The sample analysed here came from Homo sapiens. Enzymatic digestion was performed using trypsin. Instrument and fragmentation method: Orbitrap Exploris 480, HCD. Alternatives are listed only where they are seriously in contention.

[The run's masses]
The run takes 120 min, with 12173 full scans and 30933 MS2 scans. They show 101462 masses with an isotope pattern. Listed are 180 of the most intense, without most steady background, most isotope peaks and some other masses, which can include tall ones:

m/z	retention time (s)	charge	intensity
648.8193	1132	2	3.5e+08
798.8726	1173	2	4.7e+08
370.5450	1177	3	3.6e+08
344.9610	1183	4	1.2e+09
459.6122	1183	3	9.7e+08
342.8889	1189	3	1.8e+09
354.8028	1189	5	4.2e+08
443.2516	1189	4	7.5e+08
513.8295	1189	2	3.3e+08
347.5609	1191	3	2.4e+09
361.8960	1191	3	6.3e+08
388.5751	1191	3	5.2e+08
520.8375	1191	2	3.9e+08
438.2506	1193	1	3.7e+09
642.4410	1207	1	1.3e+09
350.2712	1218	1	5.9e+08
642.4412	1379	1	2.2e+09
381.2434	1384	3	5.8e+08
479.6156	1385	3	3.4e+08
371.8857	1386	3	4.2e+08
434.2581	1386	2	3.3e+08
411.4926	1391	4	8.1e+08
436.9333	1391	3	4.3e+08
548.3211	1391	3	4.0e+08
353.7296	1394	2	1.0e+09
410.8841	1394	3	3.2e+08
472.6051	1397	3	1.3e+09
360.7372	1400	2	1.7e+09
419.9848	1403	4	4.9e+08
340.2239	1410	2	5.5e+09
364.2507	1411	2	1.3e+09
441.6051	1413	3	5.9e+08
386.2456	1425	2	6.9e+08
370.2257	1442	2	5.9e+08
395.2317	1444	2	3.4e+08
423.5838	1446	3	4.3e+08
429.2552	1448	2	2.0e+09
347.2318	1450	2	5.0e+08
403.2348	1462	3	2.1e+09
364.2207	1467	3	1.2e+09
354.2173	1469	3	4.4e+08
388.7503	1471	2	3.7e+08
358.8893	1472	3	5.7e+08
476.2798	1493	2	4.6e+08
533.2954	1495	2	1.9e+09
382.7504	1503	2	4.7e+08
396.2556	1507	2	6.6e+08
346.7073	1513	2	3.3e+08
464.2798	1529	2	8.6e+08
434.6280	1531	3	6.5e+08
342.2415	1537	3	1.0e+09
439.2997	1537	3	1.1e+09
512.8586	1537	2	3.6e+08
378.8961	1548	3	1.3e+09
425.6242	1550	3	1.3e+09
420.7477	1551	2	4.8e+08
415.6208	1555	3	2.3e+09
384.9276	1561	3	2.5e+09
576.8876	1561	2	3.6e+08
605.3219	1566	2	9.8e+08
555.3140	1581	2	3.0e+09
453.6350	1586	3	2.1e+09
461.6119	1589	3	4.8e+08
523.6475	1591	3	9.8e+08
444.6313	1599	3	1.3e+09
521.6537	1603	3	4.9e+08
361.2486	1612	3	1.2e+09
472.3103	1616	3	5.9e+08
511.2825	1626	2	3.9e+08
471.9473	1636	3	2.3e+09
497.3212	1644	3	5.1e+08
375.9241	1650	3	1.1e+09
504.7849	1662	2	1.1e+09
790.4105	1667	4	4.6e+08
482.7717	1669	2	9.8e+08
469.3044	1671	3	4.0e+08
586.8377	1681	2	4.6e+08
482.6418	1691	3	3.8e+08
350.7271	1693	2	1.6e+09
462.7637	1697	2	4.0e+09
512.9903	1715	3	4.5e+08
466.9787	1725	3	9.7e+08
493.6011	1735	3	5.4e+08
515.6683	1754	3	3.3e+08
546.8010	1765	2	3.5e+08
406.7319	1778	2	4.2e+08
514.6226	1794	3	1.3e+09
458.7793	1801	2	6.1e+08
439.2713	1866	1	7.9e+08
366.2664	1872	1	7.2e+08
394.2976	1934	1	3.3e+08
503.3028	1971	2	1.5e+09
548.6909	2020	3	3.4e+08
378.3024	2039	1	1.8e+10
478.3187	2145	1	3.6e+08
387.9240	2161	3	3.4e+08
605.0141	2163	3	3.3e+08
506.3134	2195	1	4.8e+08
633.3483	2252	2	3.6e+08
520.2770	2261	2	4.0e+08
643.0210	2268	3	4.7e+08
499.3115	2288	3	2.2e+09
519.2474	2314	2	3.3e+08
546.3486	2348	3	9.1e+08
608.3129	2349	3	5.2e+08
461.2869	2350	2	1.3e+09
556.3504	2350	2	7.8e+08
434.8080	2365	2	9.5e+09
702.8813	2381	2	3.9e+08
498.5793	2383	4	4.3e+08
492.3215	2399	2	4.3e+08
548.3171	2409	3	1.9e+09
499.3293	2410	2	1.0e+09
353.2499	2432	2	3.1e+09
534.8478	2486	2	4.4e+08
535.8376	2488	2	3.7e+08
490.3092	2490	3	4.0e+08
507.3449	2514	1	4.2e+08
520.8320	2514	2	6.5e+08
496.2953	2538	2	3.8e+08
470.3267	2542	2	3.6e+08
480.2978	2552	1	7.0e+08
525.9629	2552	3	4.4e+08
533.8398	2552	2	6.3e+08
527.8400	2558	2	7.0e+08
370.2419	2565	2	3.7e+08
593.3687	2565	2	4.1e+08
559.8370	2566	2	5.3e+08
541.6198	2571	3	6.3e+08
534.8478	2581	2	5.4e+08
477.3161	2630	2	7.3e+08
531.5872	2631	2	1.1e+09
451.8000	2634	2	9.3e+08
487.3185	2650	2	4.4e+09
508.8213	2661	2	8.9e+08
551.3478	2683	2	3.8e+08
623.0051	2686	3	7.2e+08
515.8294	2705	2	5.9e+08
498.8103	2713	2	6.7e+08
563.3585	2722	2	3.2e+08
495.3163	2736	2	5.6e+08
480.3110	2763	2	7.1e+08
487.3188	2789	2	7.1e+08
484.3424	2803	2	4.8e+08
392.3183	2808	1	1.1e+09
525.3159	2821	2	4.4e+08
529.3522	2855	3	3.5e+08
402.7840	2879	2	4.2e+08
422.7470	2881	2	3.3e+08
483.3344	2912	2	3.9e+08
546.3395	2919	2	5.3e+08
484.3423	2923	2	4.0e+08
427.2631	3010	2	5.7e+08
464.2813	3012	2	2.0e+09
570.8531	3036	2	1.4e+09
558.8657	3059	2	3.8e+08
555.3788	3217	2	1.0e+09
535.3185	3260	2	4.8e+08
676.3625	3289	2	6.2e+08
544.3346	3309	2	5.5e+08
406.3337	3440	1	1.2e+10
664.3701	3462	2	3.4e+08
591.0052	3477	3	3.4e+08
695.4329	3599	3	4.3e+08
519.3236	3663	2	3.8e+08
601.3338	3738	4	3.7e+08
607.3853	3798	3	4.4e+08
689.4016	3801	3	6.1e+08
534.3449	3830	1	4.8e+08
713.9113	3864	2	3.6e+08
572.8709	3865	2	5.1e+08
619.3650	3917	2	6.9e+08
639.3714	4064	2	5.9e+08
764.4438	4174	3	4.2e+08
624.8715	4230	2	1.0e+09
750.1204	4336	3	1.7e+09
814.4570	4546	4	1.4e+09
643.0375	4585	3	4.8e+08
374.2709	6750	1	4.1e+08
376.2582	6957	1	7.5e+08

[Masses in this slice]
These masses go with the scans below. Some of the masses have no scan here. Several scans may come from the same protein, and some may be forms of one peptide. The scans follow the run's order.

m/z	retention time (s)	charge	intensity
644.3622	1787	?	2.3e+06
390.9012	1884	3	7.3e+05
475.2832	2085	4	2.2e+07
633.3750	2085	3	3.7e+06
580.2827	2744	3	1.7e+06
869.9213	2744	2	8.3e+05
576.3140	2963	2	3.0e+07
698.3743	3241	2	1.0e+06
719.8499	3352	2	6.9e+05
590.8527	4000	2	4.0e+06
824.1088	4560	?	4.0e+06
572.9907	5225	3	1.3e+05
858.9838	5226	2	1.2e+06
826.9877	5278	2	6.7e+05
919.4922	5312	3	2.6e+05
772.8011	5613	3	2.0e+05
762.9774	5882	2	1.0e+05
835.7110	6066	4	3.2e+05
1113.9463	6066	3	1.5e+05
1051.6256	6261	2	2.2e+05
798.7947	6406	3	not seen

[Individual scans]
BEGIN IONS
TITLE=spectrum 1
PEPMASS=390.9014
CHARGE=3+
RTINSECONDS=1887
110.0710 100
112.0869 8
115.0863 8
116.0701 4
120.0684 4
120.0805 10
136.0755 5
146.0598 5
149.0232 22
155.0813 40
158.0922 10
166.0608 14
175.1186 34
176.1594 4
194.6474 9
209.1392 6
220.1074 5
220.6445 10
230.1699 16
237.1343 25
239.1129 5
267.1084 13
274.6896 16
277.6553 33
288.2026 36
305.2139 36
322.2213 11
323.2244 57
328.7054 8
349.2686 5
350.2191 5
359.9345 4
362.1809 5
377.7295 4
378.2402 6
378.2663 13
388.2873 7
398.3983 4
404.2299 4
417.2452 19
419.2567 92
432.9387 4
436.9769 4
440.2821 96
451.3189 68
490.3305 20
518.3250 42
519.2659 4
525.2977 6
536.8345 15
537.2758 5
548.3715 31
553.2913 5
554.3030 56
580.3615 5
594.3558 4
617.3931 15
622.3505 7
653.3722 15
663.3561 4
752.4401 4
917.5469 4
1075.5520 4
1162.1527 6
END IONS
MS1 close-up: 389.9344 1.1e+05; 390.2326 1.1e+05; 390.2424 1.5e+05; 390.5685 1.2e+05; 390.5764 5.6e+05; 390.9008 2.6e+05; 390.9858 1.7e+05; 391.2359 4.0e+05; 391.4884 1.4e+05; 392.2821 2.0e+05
Rank 1: (tmtpro)-NVVHELR
Assignment confidence: confident
Alternative assignments: -
From: Cytoplasmic dynein 1 heavy chain 1 (DYNC1H1, Q14204)
Annotation:
| m/z | ion |
|---|---|
| 110.07 | imm. H |
| 112.09 | imm. R-NH3 |
| 158.09 | y1-NH3 |
| 175.12 | y1 |
| 209.14 | int. VH-CO |
| 237.13 | int. VH |
| 239.11 | int. HE-CO |
| 267.11 | int. HE |
| 277.66 | y4^2 |
| 288.20 | y2 |
| 305.21 | intact tag |
| 377.73 | b4^2 |
| 417.25 | y3 |
| 419.26 | b1 |
| 490.33 | a2 |
| 518.33 | b2 |
| 537.28 | y4-NH3 |
| 554.30 | y4 |
| 617.39 | b3 |
| 653.37 | y5 |
| 752.44 | y6 |

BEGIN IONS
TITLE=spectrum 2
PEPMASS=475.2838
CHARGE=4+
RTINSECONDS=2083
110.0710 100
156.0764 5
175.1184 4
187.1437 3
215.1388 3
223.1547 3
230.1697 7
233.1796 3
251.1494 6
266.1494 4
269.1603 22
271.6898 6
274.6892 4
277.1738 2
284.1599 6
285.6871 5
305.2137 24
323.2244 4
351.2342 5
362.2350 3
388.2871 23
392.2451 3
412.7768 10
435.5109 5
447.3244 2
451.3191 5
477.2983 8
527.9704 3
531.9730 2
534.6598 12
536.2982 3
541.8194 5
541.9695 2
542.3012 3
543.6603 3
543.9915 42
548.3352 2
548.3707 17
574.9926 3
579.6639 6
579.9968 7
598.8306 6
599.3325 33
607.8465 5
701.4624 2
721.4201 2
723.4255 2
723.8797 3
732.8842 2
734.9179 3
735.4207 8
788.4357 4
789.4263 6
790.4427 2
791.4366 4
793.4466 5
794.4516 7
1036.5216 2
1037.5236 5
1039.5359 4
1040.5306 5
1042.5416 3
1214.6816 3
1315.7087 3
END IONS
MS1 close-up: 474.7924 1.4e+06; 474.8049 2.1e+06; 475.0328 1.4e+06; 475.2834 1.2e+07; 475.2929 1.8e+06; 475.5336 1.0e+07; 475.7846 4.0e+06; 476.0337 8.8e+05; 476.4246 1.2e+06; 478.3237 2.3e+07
Rank 1: (tmtpro)-K(tmtpro)ESEDHLK(tmtpro)
Assignment confidence: probable
Alternative assignments: -
From: ETS-related transcription factor Elf-1 (ELF1, P32519)
Annotation:
| m/z | ion |
|---|---|
| 110.07 | imm. H |
| 305.21 | intact tag |
| 351.23 | y3^2 |
| 451.32 | y1 |
| 477.30 | b3^2 |
| 541.82 | b4^2 |
| 599.33 | b5^2 |
| 701.46 | y3 |

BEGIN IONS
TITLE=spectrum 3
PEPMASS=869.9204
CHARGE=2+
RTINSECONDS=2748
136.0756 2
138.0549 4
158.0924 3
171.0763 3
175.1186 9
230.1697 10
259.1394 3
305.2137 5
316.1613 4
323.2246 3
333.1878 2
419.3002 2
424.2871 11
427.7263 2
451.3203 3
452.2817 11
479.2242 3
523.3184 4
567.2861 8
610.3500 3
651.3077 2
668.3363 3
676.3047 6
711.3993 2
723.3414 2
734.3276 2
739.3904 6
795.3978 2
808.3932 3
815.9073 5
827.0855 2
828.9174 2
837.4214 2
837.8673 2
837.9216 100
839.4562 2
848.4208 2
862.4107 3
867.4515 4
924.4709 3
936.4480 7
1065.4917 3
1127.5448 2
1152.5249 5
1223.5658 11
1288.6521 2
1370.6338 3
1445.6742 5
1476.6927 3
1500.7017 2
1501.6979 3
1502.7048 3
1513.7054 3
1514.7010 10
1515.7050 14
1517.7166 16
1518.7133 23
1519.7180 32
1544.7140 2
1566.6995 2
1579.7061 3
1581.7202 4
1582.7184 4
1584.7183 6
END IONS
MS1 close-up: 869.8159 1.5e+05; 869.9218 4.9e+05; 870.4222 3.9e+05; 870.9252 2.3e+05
Rank 1: (tmtpro)-FASQ(deam)QGM(ox)TAYGTR
Assignment confidence: probable
Alternative assignments: -
From: Calponin-1 (CNN1, P51911)
Annotation:
| m/z | ion |
|---|---|
| 136.08 | imm. Y |
| 158.09 | y1-NH3 |
| 175.12 | y1 |
| 259.14 | y2-NH3 |
| 305.21 | intact tag |
| 316.16 | y3-NH3 |
| 333.19 | y3 |
| 424.29 | a1 |
| 452.28 | b1 |
| 479.22 | y4-NH3 |
| 523.32 | b2 |
| 567.29 | y5 |
| 610.35 | b3 |
| 651.31 | y6-NH3 |
| 668.34 | y6 |
| 711.40 | a4 |
| 739.39 | b4 |
| 808.39 | y8-CH4SO |
| 837.92 | precursor-CH4SO^2 |
| 839.46 | a5 |
| 867.45 | b5 |
| 924.47 | b6 |
| 936.45 | y9-CH4SO |
| 1065.49 | y10-CH4SO |
| 1152.52 | y11-CH4SO |
| 1223.57 | y12-CH4SO |
| 1445.67 | b11-H2O |

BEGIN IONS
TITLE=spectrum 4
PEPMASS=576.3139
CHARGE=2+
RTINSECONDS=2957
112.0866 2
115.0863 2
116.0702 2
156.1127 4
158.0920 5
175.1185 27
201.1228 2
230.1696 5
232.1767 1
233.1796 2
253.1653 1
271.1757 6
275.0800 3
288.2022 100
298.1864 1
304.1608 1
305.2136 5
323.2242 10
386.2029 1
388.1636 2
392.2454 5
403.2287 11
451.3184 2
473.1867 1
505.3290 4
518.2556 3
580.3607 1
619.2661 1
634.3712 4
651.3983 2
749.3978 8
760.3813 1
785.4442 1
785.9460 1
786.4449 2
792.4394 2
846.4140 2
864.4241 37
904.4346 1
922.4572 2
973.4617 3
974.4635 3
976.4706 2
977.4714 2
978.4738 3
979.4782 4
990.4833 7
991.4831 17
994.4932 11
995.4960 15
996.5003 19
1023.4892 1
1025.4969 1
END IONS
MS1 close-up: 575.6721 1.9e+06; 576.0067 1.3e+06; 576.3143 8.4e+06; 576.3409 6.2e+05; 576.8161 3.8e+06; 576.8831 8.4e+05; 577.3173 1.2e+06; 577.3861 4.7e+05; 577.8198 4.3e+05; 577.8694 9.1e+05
Rank 1: (tmtpro)-SLEDDIR
Assignment confidence: confident
Alternative assignments: -
From: Annexin A4 (ANXA4, P09525)
Annotation:
| m/z | ion |
|---|---|
| 112.09 | imm. R-NH3 |
| 158.09 | y1-NH3 |
| 175.12 | y1 |
| 271.18 | y2-NH3 |
| 288.20 | y2 |
| 305.21 | intact tag |
| 386.20 | y3-NH3 |
| 392.25 | b1 |
| 403.23 | y3 |
| 473.19 | int. LEDD |
| 505.33 | b2 |
| 518.26 | y4 |
| 634.37 | b3 |
| 749.40 | b4 |
| 760.38 | y6 |
| 846.41 | b5-H2O |
| 864.42 | b5 |

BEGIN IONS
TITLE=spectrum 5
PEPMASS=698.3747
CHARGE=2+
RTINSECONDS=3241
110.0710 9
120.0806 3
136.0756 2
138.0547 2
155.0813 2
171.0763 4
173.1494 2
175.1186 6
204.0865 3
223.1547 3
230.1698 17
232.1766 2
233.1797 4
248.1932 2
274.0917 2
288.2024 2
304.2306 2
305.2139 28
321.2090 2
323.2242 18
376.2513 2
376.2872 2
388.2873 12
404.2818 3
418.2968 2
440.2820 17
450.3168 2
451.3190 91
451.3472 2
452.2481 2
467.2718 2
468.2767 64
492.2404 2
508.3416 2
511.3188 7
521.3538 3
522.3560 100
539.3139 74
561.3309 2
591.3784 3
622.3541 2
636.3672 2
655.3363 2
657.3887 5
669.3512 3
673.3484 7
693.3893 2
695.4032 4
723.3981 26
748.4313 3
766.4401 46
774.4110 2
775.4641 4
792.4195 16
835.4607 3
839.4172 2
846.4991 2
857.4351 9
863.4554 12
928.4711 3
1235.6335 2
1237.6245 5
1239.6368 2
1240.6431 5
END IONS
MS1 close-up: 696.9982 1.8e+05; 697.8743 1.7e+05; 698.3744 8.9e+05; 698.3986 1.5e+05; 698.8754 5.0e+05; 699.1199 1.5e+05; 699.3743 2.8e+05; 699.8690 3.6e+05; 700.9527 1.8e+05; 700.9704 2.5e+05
Rank 1: (tmtpro)-YAPSC(triox)AK(tmtpro)
Assignment confidence: probable
Alternative assignments: -
From: PDZ and LIM domain protein 7 (PDLIM7, Q9NR12)
Annotation:
| m/z | ion |
|---|---|
| 136.08 | imm. Y |
| 305.21 | intact tag |
| 440.28 | a1 |
| 451.32 | y1 |
| 468.28 | b1 |
| 511.32 | a2 |
| 522.36 | y2 |
| 539.31 | b2 |
| 636.37 | b3 |
| 655.34 | y3-H2O |
| 673.35 | y3 |
| 695.40 | a4 |
| 723.40 | b4 |
| 839.42 | y5-H2O |
| 857.44 | y5 |
| 928.47 | y6 |

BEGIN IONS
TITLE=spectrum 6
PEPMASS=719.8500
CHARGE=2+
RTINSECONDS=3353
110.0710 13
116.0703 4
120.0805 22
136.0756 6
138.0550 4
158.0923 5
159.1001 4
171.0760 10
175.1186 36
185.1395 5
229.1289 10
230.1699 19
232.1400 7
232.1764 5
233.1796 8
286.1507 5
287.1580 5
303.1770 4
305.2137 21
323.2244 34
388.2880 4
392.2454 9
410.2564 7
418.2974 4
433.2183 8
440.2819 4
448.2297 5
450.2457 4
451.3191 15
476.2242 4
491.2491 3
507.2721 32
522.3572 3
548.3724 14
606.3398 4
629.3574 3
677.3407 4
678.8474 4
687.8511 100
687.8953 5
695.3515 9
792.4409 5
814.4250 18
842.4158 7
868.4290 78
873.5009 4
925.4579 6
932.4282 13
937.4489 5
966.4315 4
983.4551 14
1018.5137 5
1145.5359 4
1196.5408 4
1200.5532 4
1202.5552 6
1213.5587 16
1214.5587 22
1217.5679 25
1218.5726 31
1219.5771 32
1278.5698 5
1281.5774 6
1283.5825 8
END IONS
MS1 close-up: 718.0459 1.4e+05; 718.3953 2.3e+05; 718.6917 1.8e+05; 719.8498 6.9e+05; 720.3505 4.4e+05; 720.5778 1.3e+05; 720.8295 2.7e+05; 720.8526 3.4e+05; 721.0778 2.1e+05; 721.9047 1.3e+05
Rank 1: (tmtpro)-SDTSFM(ox)FQR
Assignment confidence: confident
Alternative assignments: -
From: Annexin A4 (ANXA4, P09525)
Annotation:
| m/z | ion |
|---|---|
| 120.08 | imm. F |
| 158.09 | y1-NH3 |
| 175.12 | y1 |
| 286.15 | y2-NH3 |
| 303.18 | y2 |
| 305.21 | intact tag |
| 392.25 | b1 |
| 433.22 | y3-NH3 |
| 450.25 | y3 |
| 507.27 | b2 |
| 677.34 | b4-H2O |
| 687.85 | precursor-CH4SO^2 |
| 695.35 | b4 |
| 814.43 | a5 |
| 842.42 | b5 |
| 868.43 | y7-CH4SO |
| 925.46 | b6-CH4SO |
| 932.43 | y7 |
| 983.46 | y8-CH4SO |

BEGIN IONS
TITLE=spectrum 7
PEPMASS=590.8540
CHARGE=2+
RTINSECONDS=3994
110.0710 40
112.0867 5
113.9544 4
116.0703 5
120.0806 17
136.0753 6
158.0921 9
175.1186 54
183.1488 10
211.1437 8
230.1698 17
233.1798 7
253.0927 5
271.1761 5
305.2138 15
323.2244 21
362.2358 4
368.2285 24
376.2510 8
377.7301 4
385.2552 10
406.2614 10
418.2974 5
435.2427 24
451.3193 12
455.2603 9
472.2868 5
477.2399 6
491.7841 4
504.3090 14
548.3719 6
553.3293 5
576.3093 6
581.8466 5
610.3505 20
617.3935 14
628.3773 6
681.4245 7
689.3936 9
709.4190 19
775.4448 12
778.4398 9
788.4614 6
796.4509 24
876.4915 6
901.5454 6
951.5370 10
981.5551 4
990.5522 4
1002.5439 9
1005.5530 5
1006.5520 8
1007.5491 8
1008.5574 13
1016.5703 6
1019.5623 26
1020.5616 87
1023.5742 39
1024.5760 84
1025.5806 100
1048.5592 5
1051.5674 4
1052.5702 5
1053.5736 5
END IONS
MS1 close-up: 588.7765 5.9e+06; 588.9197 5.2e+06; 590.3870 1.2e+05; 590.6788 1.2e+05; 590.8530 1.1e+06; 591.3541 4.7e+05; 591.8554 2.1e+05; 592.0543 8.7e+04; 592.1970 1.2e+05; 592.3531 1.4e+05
Rank 1: (tmtpro)-TFGVSPLR
Assignment confidence: confident
Alternative assignments: -
From: Protein KPLCE (KPLCE, Q5T750)
Annotation:
| m/z | ion |
|---|---|
| 112.09 | imm. R-NH3 |
| 120.08 | imm. F |
| 158.09 | y1-NH3 |
| 175.12 | y1 |
| 271.18 | y2-NH3 |
| 305.21 | intact tag |
| 368.23 | y3-NH3 |
| 385.26 | y3 |
| 406.26 | b1 |
| 455.26 | y4-NH3 |
| 472.29 | y4 |
| 553.33 | b2 |
| 581.85 | precursor-H2O^2 |
| 610.35 | b3 |
| 628.38 | y6 |
| 681.42 | a4 |
| 709.42 | b4 |
| 775.44 | y7 |
| 778.44 | b5-H2O |
| 796.45 | b5 |

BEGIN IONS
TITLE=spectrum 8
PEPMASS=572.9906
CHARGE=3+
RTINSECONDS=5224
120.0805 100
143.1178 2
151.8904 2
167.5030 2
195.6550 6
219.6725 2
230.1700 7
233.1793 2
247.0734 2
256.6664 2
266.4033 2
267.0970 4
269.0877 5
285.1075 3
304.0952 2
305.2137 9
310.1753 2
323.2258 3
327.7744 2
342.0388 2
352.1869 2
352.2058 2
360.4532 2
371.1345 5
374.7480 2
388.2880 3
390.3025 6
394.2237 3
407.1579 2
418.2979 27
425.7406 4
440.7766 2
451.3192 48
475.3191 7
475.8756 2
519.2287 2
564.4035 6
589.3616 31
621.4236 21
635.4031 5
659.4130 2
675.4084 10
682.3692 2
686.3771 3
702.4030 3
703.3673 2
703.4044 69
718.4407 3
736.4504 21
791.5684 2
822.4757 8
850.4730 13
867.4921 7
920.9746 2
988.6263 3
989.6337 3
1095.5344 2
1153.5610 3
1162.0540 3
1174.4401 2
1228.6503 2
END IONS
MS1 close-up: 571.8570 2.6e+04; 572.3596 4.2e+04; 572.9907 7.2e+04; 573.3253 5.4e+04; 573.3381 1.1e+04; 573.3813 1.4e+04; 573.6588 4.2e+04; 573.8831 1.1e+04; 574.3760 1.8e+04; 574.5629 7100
Rank 1: (tmtpro)-IGNNFMDGLK(tmtpro)
Assignment confidence: confident
Alternative assignments: -
From: Calponin-1 (CNN1, P51911)
Annotation:
| m/z | ion |
|---|---|
| 120.08 | imm. F |
| 247.07 | int. MD |
| 304.10 | int. MDG |
| 305.21 | intact tag |
| 390.30 | a1 |
| 418.30 | b1 |
| 425.74 | y5-NH3^2 |
| 451.32 | y1 |
| 475.32 | b2 |
| 564.40 | y2 |
| 589.36 | b3 |
| 621.42 | y3 |
| 675.41 | a4 |
| 686.38 | b4-NH3 |
| 703.40 | b4 |
| 718.44 | y4-H2O |
| 736.45 | y4 |
| 822.48 | a5 |
| 850.47 | b5 |
| 867.49 | y5 |
| 1153.56 | b8 |

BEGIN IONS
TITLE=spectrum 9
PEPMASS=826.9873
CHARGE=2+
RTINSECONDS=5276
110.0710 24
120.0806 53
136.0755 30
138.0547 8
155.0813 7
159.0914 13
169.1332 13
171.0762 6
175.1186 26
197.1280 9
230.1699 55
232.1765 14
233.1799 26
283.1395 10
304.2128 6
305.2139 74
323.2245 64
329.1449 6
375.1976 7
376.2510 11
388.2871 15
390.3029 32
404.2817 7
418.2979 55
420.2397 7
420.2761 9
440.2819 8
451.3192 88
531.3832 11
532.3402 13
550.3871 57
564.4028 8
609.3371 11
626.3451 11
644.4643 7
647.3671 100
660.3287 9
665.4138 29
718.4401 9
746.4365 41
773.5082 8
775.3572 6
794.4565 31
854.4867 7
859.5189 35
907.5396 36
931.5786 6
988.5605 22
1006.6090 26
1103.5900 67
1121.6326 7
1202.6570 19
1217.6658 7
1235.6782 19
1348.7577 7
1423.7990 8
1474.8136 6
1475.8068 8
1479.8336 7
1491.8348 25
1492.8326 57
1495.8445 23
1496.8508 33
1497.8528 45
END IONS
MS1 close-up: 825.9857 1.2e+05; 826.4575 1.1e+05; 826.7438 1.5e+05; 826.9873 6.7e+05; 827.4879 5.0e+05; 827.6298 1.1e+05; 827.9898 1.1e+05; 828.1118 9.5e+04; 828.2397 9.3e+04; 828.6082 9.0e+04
Rank 1: (tmtpro)-LGGLDVEDVK(tmtpro)
Assignment confidence: possible
Alternative assignments: (tmtpro)-GLGDLVEDVK(tmtpro), unlikely
Annotation for the leading candidate:
| m/z | ion |
|---|---|
| 305.21 | intact tag |
| 390.30 | a1 |
| 418.30 | b1 |
| 451.32 | y1 |
| 532.34 | b3 |
| 550.39 | y2 |
| 609.34 | y9-H2O^2 |
| 665.41 | y3 |
| 794.46 | y4 |
| 859.52 | b6 |
| 988.56 | b7 |
| 1103.59 | b8 |
| 1121.63 | y7 |
| 1202.66 | b9 |
| 1217.67 | y9-H2O |
| 1235.68 | y9 |

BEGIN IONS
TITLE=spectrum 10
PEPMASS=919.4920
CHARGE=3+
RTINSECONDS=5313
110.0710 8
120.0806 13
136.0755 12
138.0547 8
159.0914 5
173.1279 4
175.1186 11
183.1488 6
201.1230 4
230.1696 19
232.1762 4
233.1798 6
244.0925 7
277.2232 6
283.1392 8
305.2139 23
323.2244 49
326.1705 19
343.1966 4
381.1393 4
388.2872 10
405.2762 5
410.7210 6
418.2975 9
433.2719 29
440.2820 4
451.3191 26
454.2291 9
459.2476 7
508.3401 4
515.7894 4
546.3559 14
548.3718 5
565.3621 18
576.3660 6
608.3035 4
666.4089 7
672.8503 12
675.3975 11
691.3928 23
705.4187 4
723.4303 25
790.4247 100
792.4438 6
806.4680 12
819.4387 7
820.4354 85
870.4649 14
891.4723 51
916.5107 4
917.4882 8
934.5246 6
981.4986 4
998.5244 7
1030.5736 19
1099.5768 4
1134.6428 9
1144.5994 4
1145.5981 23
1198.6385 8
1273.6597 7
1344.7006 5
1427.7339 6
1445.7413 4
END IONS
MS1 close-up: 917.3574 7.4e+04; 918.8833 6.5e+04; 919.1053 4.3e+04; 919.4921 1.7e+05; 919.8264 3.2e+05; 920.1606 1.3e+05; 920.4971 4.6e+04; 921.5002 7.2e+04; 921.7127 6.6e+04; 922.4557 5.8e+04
Rank 1: (tmtpro)-LGTDQ(deam)PLDQATISLQM(ox)GTNK(tmtpro)
Assignment confidence: confident
Alternative assignments: -
From: Calponin-1 (CNN1, P51911)
Annotation:
| m/z | ion |
|---|---|
| 305.21 | intact tag |
| 326.17 | int. PLD |
| 418.30 | b1 |
| 451.32 | y1 |
| 454.23 | int. PLDQ |
| 548.37 | a3 |
| 565.36 | y2 |
| 576.37 | b3 |
| 666.41 | y3 |
| 691.39 | b4 |
| 705.42 | y4-H2O |
| 723.43 | y4 |
| 792.44 | a5 |
| 806.47 | y5-CH4SO |
| 820.44 | b5 |
| 870.46 | y5 |
| 917.49 | b6 |
| 934.52 | y6-CH4SO |
| 981.50 | y6-NH3 |
| 998.52 | y6 |
| 1030.57 | b7 |
| 1134.64 | y8-CH4SO |
| 1145.60 | b8 |
| 1198.64 | y8 |
| 1273.66 | b9 |
| 1344.70 | b10 |
| 1427.73 | b11-H2O |
| 1445.74 | b11 |

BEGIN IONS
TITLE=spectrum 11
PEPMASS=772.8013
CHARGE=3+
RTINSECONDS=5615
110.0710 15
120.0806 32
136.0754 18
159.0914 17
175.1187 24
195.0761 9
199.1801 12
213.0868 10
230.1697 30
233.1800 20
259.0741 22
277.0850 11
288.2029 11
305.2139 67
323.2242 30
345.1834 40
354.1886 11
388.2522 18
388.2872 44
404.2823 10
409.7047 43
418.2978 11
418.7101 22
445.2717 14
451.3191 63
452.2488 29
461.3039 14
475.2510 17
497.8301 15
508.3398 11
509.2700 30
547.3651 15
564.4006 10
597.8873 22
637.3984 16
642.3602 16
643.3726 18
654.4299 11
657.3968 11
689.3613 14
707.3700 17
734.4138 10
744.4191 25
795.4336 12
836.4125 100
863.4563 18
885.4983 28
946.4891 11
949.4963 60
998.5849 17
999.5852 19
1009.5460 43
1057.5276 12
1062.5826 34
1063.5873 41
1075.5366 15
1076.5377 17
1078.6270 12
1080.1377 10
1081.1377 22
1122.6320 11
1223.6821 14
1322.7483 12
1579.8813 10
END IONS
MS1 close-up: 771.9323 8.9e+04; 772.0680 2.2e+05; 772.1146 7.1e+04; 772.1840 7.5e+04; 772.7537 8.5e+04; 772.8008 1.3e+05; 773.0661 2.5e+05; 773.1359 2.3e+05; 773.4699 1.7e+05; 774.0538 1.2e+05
Rank 1: (tmtpro)-K(tmtpro)ASVVTLPVYLNFTR
Assignment confidence: probable
Alternative assignments: -
From: Cytoplasmic dynein 1 heavy chain 1 (DYNC1H1, Q14204)
Annotation:
| m/z | ion |
|---|---|
| 120.08 | imm. F |
| 136.08 | imm. Y |
| 175.12 | y1 |
| 305.21 | intact tag |
| 497.83 | b4^2 |
| 547.37 | b5^2 |
| 597.89 | b6^2 |
| 654.43 | b7^2 |
| 1009.55 | y8 |
| 1122.63 | y9 |
| 1223.68 | y10 |
| 1322.75 | y11 |
| 1579.88 | y14 |

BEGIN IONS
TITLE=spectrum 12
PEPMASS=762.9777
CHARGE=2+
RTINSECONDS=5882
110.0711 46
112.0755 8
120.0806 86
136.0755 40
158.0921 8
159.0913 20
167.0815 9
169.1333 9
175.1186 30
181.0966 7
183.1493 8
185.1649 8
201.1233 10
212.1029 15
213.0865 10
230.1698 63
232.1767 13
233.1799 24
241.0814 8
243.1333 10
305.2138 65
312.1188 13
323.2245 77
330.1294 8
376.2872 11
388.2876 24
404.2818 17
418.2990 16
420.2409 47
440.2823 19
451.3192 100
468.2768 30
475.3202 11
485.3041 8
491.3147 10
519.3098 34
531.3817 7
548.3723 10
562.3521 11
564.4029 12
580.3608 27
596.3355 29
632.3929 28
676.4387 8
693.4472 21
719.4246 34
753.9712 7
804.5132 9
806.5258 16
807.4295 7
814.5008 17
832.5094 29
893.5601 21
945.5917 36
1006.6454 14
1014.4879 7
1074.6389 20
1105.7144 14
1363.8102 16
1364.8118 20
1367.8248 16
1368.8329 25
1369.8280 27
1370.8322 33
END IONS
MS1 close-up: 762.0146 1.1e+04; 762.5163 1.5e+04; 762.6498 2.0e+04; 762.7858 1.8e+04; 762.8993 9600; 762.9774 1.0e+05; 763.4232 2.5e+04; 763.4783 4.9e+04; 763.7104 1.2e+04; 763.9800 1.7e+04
Rank 1: (tmtpro)-DVLSLLEK(tmtpro)
Assignment confidence: confident
Alternative assignments: -
From: 14-3-3 protein zeta/delta (YWHAZ, P63104)
Annotation:
| m/z | ion |
|---|---|
| 305.21 | intact tag |
| 420.24 | b1 |
| 451.32 | y1 |
| 491.31 | a2 |
| 519.31 | b2 |
| 562.35 | y2-H2O |
| 580.36 | y2 |
| 632.39 | b3 |
| 693.45 | y3 |
| 719.42 | b4 |
| 753.97 | precursor-H2O^2 |
| 804.51 | a5 |
| 806.53 | y4 |
| 814.50 | b5-H2O |
| 832.51 | b5 |
| 893.56 | y5 |
| 945.59 | b6 |
| 1006.65 | y6 |
| 1074.64 | b7 |
| 1105.71 | y7 |

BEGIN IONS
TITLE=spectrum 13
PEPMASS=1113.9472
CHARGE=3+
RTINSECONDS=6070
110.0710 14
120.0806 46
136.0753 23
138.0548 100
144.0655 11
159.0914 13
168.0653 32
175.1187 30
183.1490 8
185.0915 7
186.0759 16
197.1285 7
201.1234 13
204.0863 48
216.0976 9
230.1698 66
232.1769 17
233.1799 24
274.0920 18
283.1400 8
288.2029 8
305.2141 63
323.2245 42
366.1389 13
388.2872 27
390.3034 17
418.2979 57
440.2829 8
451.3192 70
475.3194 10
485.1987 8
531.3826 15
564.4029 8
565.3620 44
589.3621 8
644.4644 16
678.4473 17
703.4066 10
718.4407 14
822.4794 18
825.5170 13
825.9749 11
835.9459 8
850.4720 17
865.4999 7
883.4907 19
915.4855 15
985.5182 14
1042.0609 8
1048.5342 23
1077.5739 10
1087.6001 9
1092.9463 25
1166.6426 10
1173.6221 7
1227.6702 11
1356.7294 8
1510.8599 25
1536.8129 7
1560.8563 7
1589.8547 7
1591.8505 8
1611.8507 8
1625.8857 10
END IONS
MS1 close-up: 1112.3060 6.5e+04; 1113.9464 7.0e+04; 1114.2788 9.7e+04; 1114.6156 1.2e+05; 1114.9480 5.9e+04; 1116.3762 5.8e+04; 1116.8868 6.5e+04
Relative to scan 8, the neutral mass is about 1622.87 Da heavier. The peaks in common include that scan's b1, b2, b3, b4, b5 and y1.
Rank 1: (tmtpro)-IGNNFM(ox)DGLK(tmtpro)DGIILC(cam)EFINK(tmtpro)
Assignment confidence: confident
Alternative assignments: -
From: Calponin-1 (CNN1, P51911)
Annotation:
| m/z | ion |
|---|---|
| 120.08 | imm. F |
| 305.21 | intact tag |
| 390.30 | a1 |
| 418.30 | b1 |
| 451.32 | y1 |
| 475.32 | b2 |
| 565.36 | y2 |
| 589.36 | b3 |
| 678.45 | y3 |
| 703.41 | b4 |
| 718.44 | int. DGLK(tmtpro) |
| 822.48 | a5 |
| 825.52 | y4 |
| 850.47 | b5 |
| 915.49 | b11^2 |
| 1048.53 | b7-CH4SO |
| 1227.67 | y7 |
| 1510.86 | y10 |
| 1625.89 | y11 |

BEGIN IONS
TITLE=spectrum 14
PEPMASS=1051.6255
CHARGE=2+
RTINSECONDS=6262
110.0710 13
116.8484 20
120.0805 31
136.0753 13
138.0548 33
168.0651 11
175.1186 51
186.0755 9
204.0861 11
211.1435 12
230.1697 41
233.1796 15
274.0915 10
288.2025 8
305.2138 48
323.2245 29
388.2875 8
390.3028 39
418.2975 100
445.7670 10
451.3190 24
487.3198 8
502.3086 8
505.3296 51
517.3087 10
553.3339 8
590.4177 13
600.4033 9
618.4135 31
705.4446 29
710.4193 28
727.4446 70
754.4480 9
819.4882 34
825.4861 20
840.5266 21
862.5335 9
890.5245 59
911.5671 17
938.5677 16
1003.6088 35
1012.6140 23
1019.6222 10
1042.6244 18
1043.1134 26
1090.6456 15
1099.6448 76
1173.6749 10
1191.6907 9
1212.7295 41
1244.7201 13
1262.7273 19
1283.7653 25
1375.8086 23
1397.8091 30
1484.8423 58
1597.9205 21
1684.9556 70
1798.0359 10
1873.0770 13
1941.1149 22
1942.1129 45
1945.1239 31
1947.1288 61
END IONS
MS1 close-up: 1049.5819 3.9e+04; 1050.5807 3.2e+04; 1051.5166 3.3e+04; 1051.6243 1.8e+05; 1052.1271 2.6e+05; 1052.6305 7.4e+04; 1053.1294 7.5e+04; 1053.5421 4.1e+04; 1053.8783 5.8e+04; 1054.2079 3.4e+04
Rank 1: (tmtpro)-LSLSNAISTALPLTQLR
Assignment confidence: confident
Alternative assignments: -
From: Cytoplasmic dynein 1 heavy chain 1 (DYNC1H1, Q14204)
Annotation:
| m/z | ion |
|---|---|
| 175.12 | y1 |
| 211.14 | int. LP |
| 288.20 | y2 |
| 305.21 | intact tag |
| 390.30 | a1 |
| 418.30 | b1 |
| 487.32 | b2-H2O |
| 505.33 | b2 |
| 517.31 | y4 |
| 553.33 | int. PLTQL |
| 590.42 | a3 |
| 600.40 | b3-H2O |
| 618.41 | b3 |
| 705.44 | b4 |
| 710.42 | y6-NH3 |
| 727.44 | y6 |
| 819.49 | b5 |
| 840.53 | y7 |
| 862.53 | a6 |
| 890.52 | b6 |
| 911.57 | y8 |
| 1003.61 | b7 |
| 1012.61 | y9 |
| 1042.62 | precursor-H2O^2 |
| 1043.11 | precursor-NH3^2 |
| 1090.65 | b8 |
| 1099.64 | y10 |
| 1173.67 | b9-H2O |
| 1191.69 | b9 |
| 1212.73 | y11 |
| 1244.72 | b10-H2O |
| 1262.73 | b10 |
| 1283.77 | y12 |
| 1375.81 | b11 |
| 1397.81 | y13 |
| 1484.84 | y14 |
| 1597.92 | y15 |
| 1684.96 | y16 |
| 1798.04 | b15-NH3 |

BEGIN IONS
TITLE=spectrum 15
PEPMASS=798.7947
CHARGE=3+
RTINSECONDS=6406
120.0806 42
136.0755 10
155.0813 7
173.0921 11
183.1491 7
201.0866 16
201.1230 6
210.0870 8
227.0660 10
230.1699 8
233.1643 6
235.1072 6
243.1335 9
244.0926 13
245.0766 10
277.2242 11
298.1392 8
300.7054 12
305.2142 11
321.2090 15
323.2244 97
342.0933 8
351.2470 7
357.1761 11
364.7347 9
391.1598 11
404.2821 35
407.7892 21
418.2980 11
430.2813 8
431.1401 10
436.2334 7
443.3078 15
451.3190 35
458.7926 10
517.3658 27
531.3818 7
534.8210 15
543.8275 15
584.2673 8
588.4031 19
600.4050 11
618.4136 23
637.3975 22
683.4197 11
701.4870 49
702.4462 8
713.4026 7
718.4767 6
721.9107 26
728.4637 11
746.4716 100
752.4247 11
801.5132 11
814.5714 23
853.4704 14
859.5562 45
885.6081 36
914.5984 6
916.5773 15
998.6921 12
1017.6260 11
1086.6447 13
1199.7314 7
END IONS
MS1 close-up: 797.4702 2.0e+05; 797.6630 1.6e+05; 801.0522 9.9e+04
Rank 1: (tmtpro)-ILGILALIDEGETDWK(tmtpro)
Assignment confidence: confident
Alternative assignments: -
From: Inorganic pyrophosphatase 2, mitochondrial (PPA2, Q9H2U2)
Annotation:
| m/z | ion |
|---|---|
| 305.21 | intact tag |
| 418.30 | b1 |
| 431.14 | int. DEGE |
| 451.32 | y1 |
| 531.38 | b2 |
| 588.40 | b3 |
| 637.40 | y2 |
| 701.49 | b4 |
| 752.42 | y3 |
| 814.57 | b5 |
| 853.47 | y4 |
| 885.61 | b6 |
| 998.69 | b7 |

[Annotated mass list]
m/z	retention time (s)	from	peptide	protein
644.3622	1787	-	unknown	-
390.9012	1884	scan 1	(tmtpro)-NVVHELR	DYNC1H1
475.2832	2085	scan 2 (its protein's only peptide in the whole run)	(tmtpro)-K(tmtpro)ESEDHLK(tmtpro)	ELF1 (rests on one peptide)
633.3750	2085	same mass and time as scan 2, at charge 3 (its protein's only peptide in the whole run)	(tmtpro)-K(tmtpro)ESEDHLK(tmtpro)	ELF1 (rests on one peptide)
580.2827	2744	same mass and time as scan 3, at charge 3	(tmtpro)-FASQ(deam)QGM(ox)TAYGTR	CNN1
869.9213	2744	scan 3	(tmtpro)-FASQ(deam)QGM(ox)TAYGTR	CNN1
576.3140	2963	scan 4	(tmtpro)-SLEDDIR	ANXA4
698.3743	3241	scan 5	(tmtpro)-YAPSC(triox)AK(tmtpro)	PDLIM7
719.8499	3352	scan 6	(tmtpro)-SDTSFM(ox)FQR	ANXA4
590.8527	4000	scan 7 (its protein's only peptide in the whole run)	(tmtpro)-TFGVSPLR	KPLCE (rests on one peptide)
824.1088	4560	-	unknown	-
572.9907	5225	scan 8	(tmtpro)-IGNNFMDGLK(tmtpro)	CNN1
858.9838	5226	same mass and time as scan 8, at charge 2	(tmtpro)-IGNNFMDGLK(tmtpro)	CNN1
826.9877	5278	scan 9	(tmtpro)-LGGLDVEDVK(tmtpro) (only a guess)	-
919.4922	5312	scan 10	(tmtpro)-LGTDQ(deam)PLDQATISLQM(ox)GTNK(tmtpro)	CNN1
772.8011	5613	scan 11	(tmtpro)-K(tmtpro)ASVVTLPVYLNFTR	DYNC1H1
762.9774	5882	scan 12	(tmtpro)-DVLSLLEK(tmtpro)	YWHAZ
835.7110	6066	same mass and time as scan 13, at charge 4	(tmtpro)-IGNNFM(ox)DGLK(tmtpro)DGIILC(cam)EFINK(tmtpro)	CNN1
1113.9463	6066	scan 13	(tmtpro)-IGNNFM(ox)DGLK(tmtpro)DGIILC(cam)EFINK(tmtpro)	CNN1
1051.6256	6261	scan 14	(tmtpro)-LSLSNAISTALPLTQLR	DYNC1H1
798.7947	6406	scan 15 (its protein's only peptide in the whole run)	(tmtpro)-ILGILALIDEGETDWK(tmtpro)	PPA2 (rests on one peptide)

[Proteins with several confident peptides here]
- Scans 1, 11 and 14: 3 peptides of Cytoplasmic dynein 1 heavy chain 1 (DYNC1H1, Q14204). These scans cover residues 957-963, 4575-4591 and 4601-4615 of its 4646 residues.
- Scans 3, 8, 10 and 13: 4 peptides of Calponin-1 (CNN1, P51911). These scans cover residues 46-66, 173-185 and 193-212 of its 297 residues.
- Scans 4 and 6: 2 peptides of Annexin A4 (ANXA4, P09525). These scans cover residues 135-150 of its 319 residues.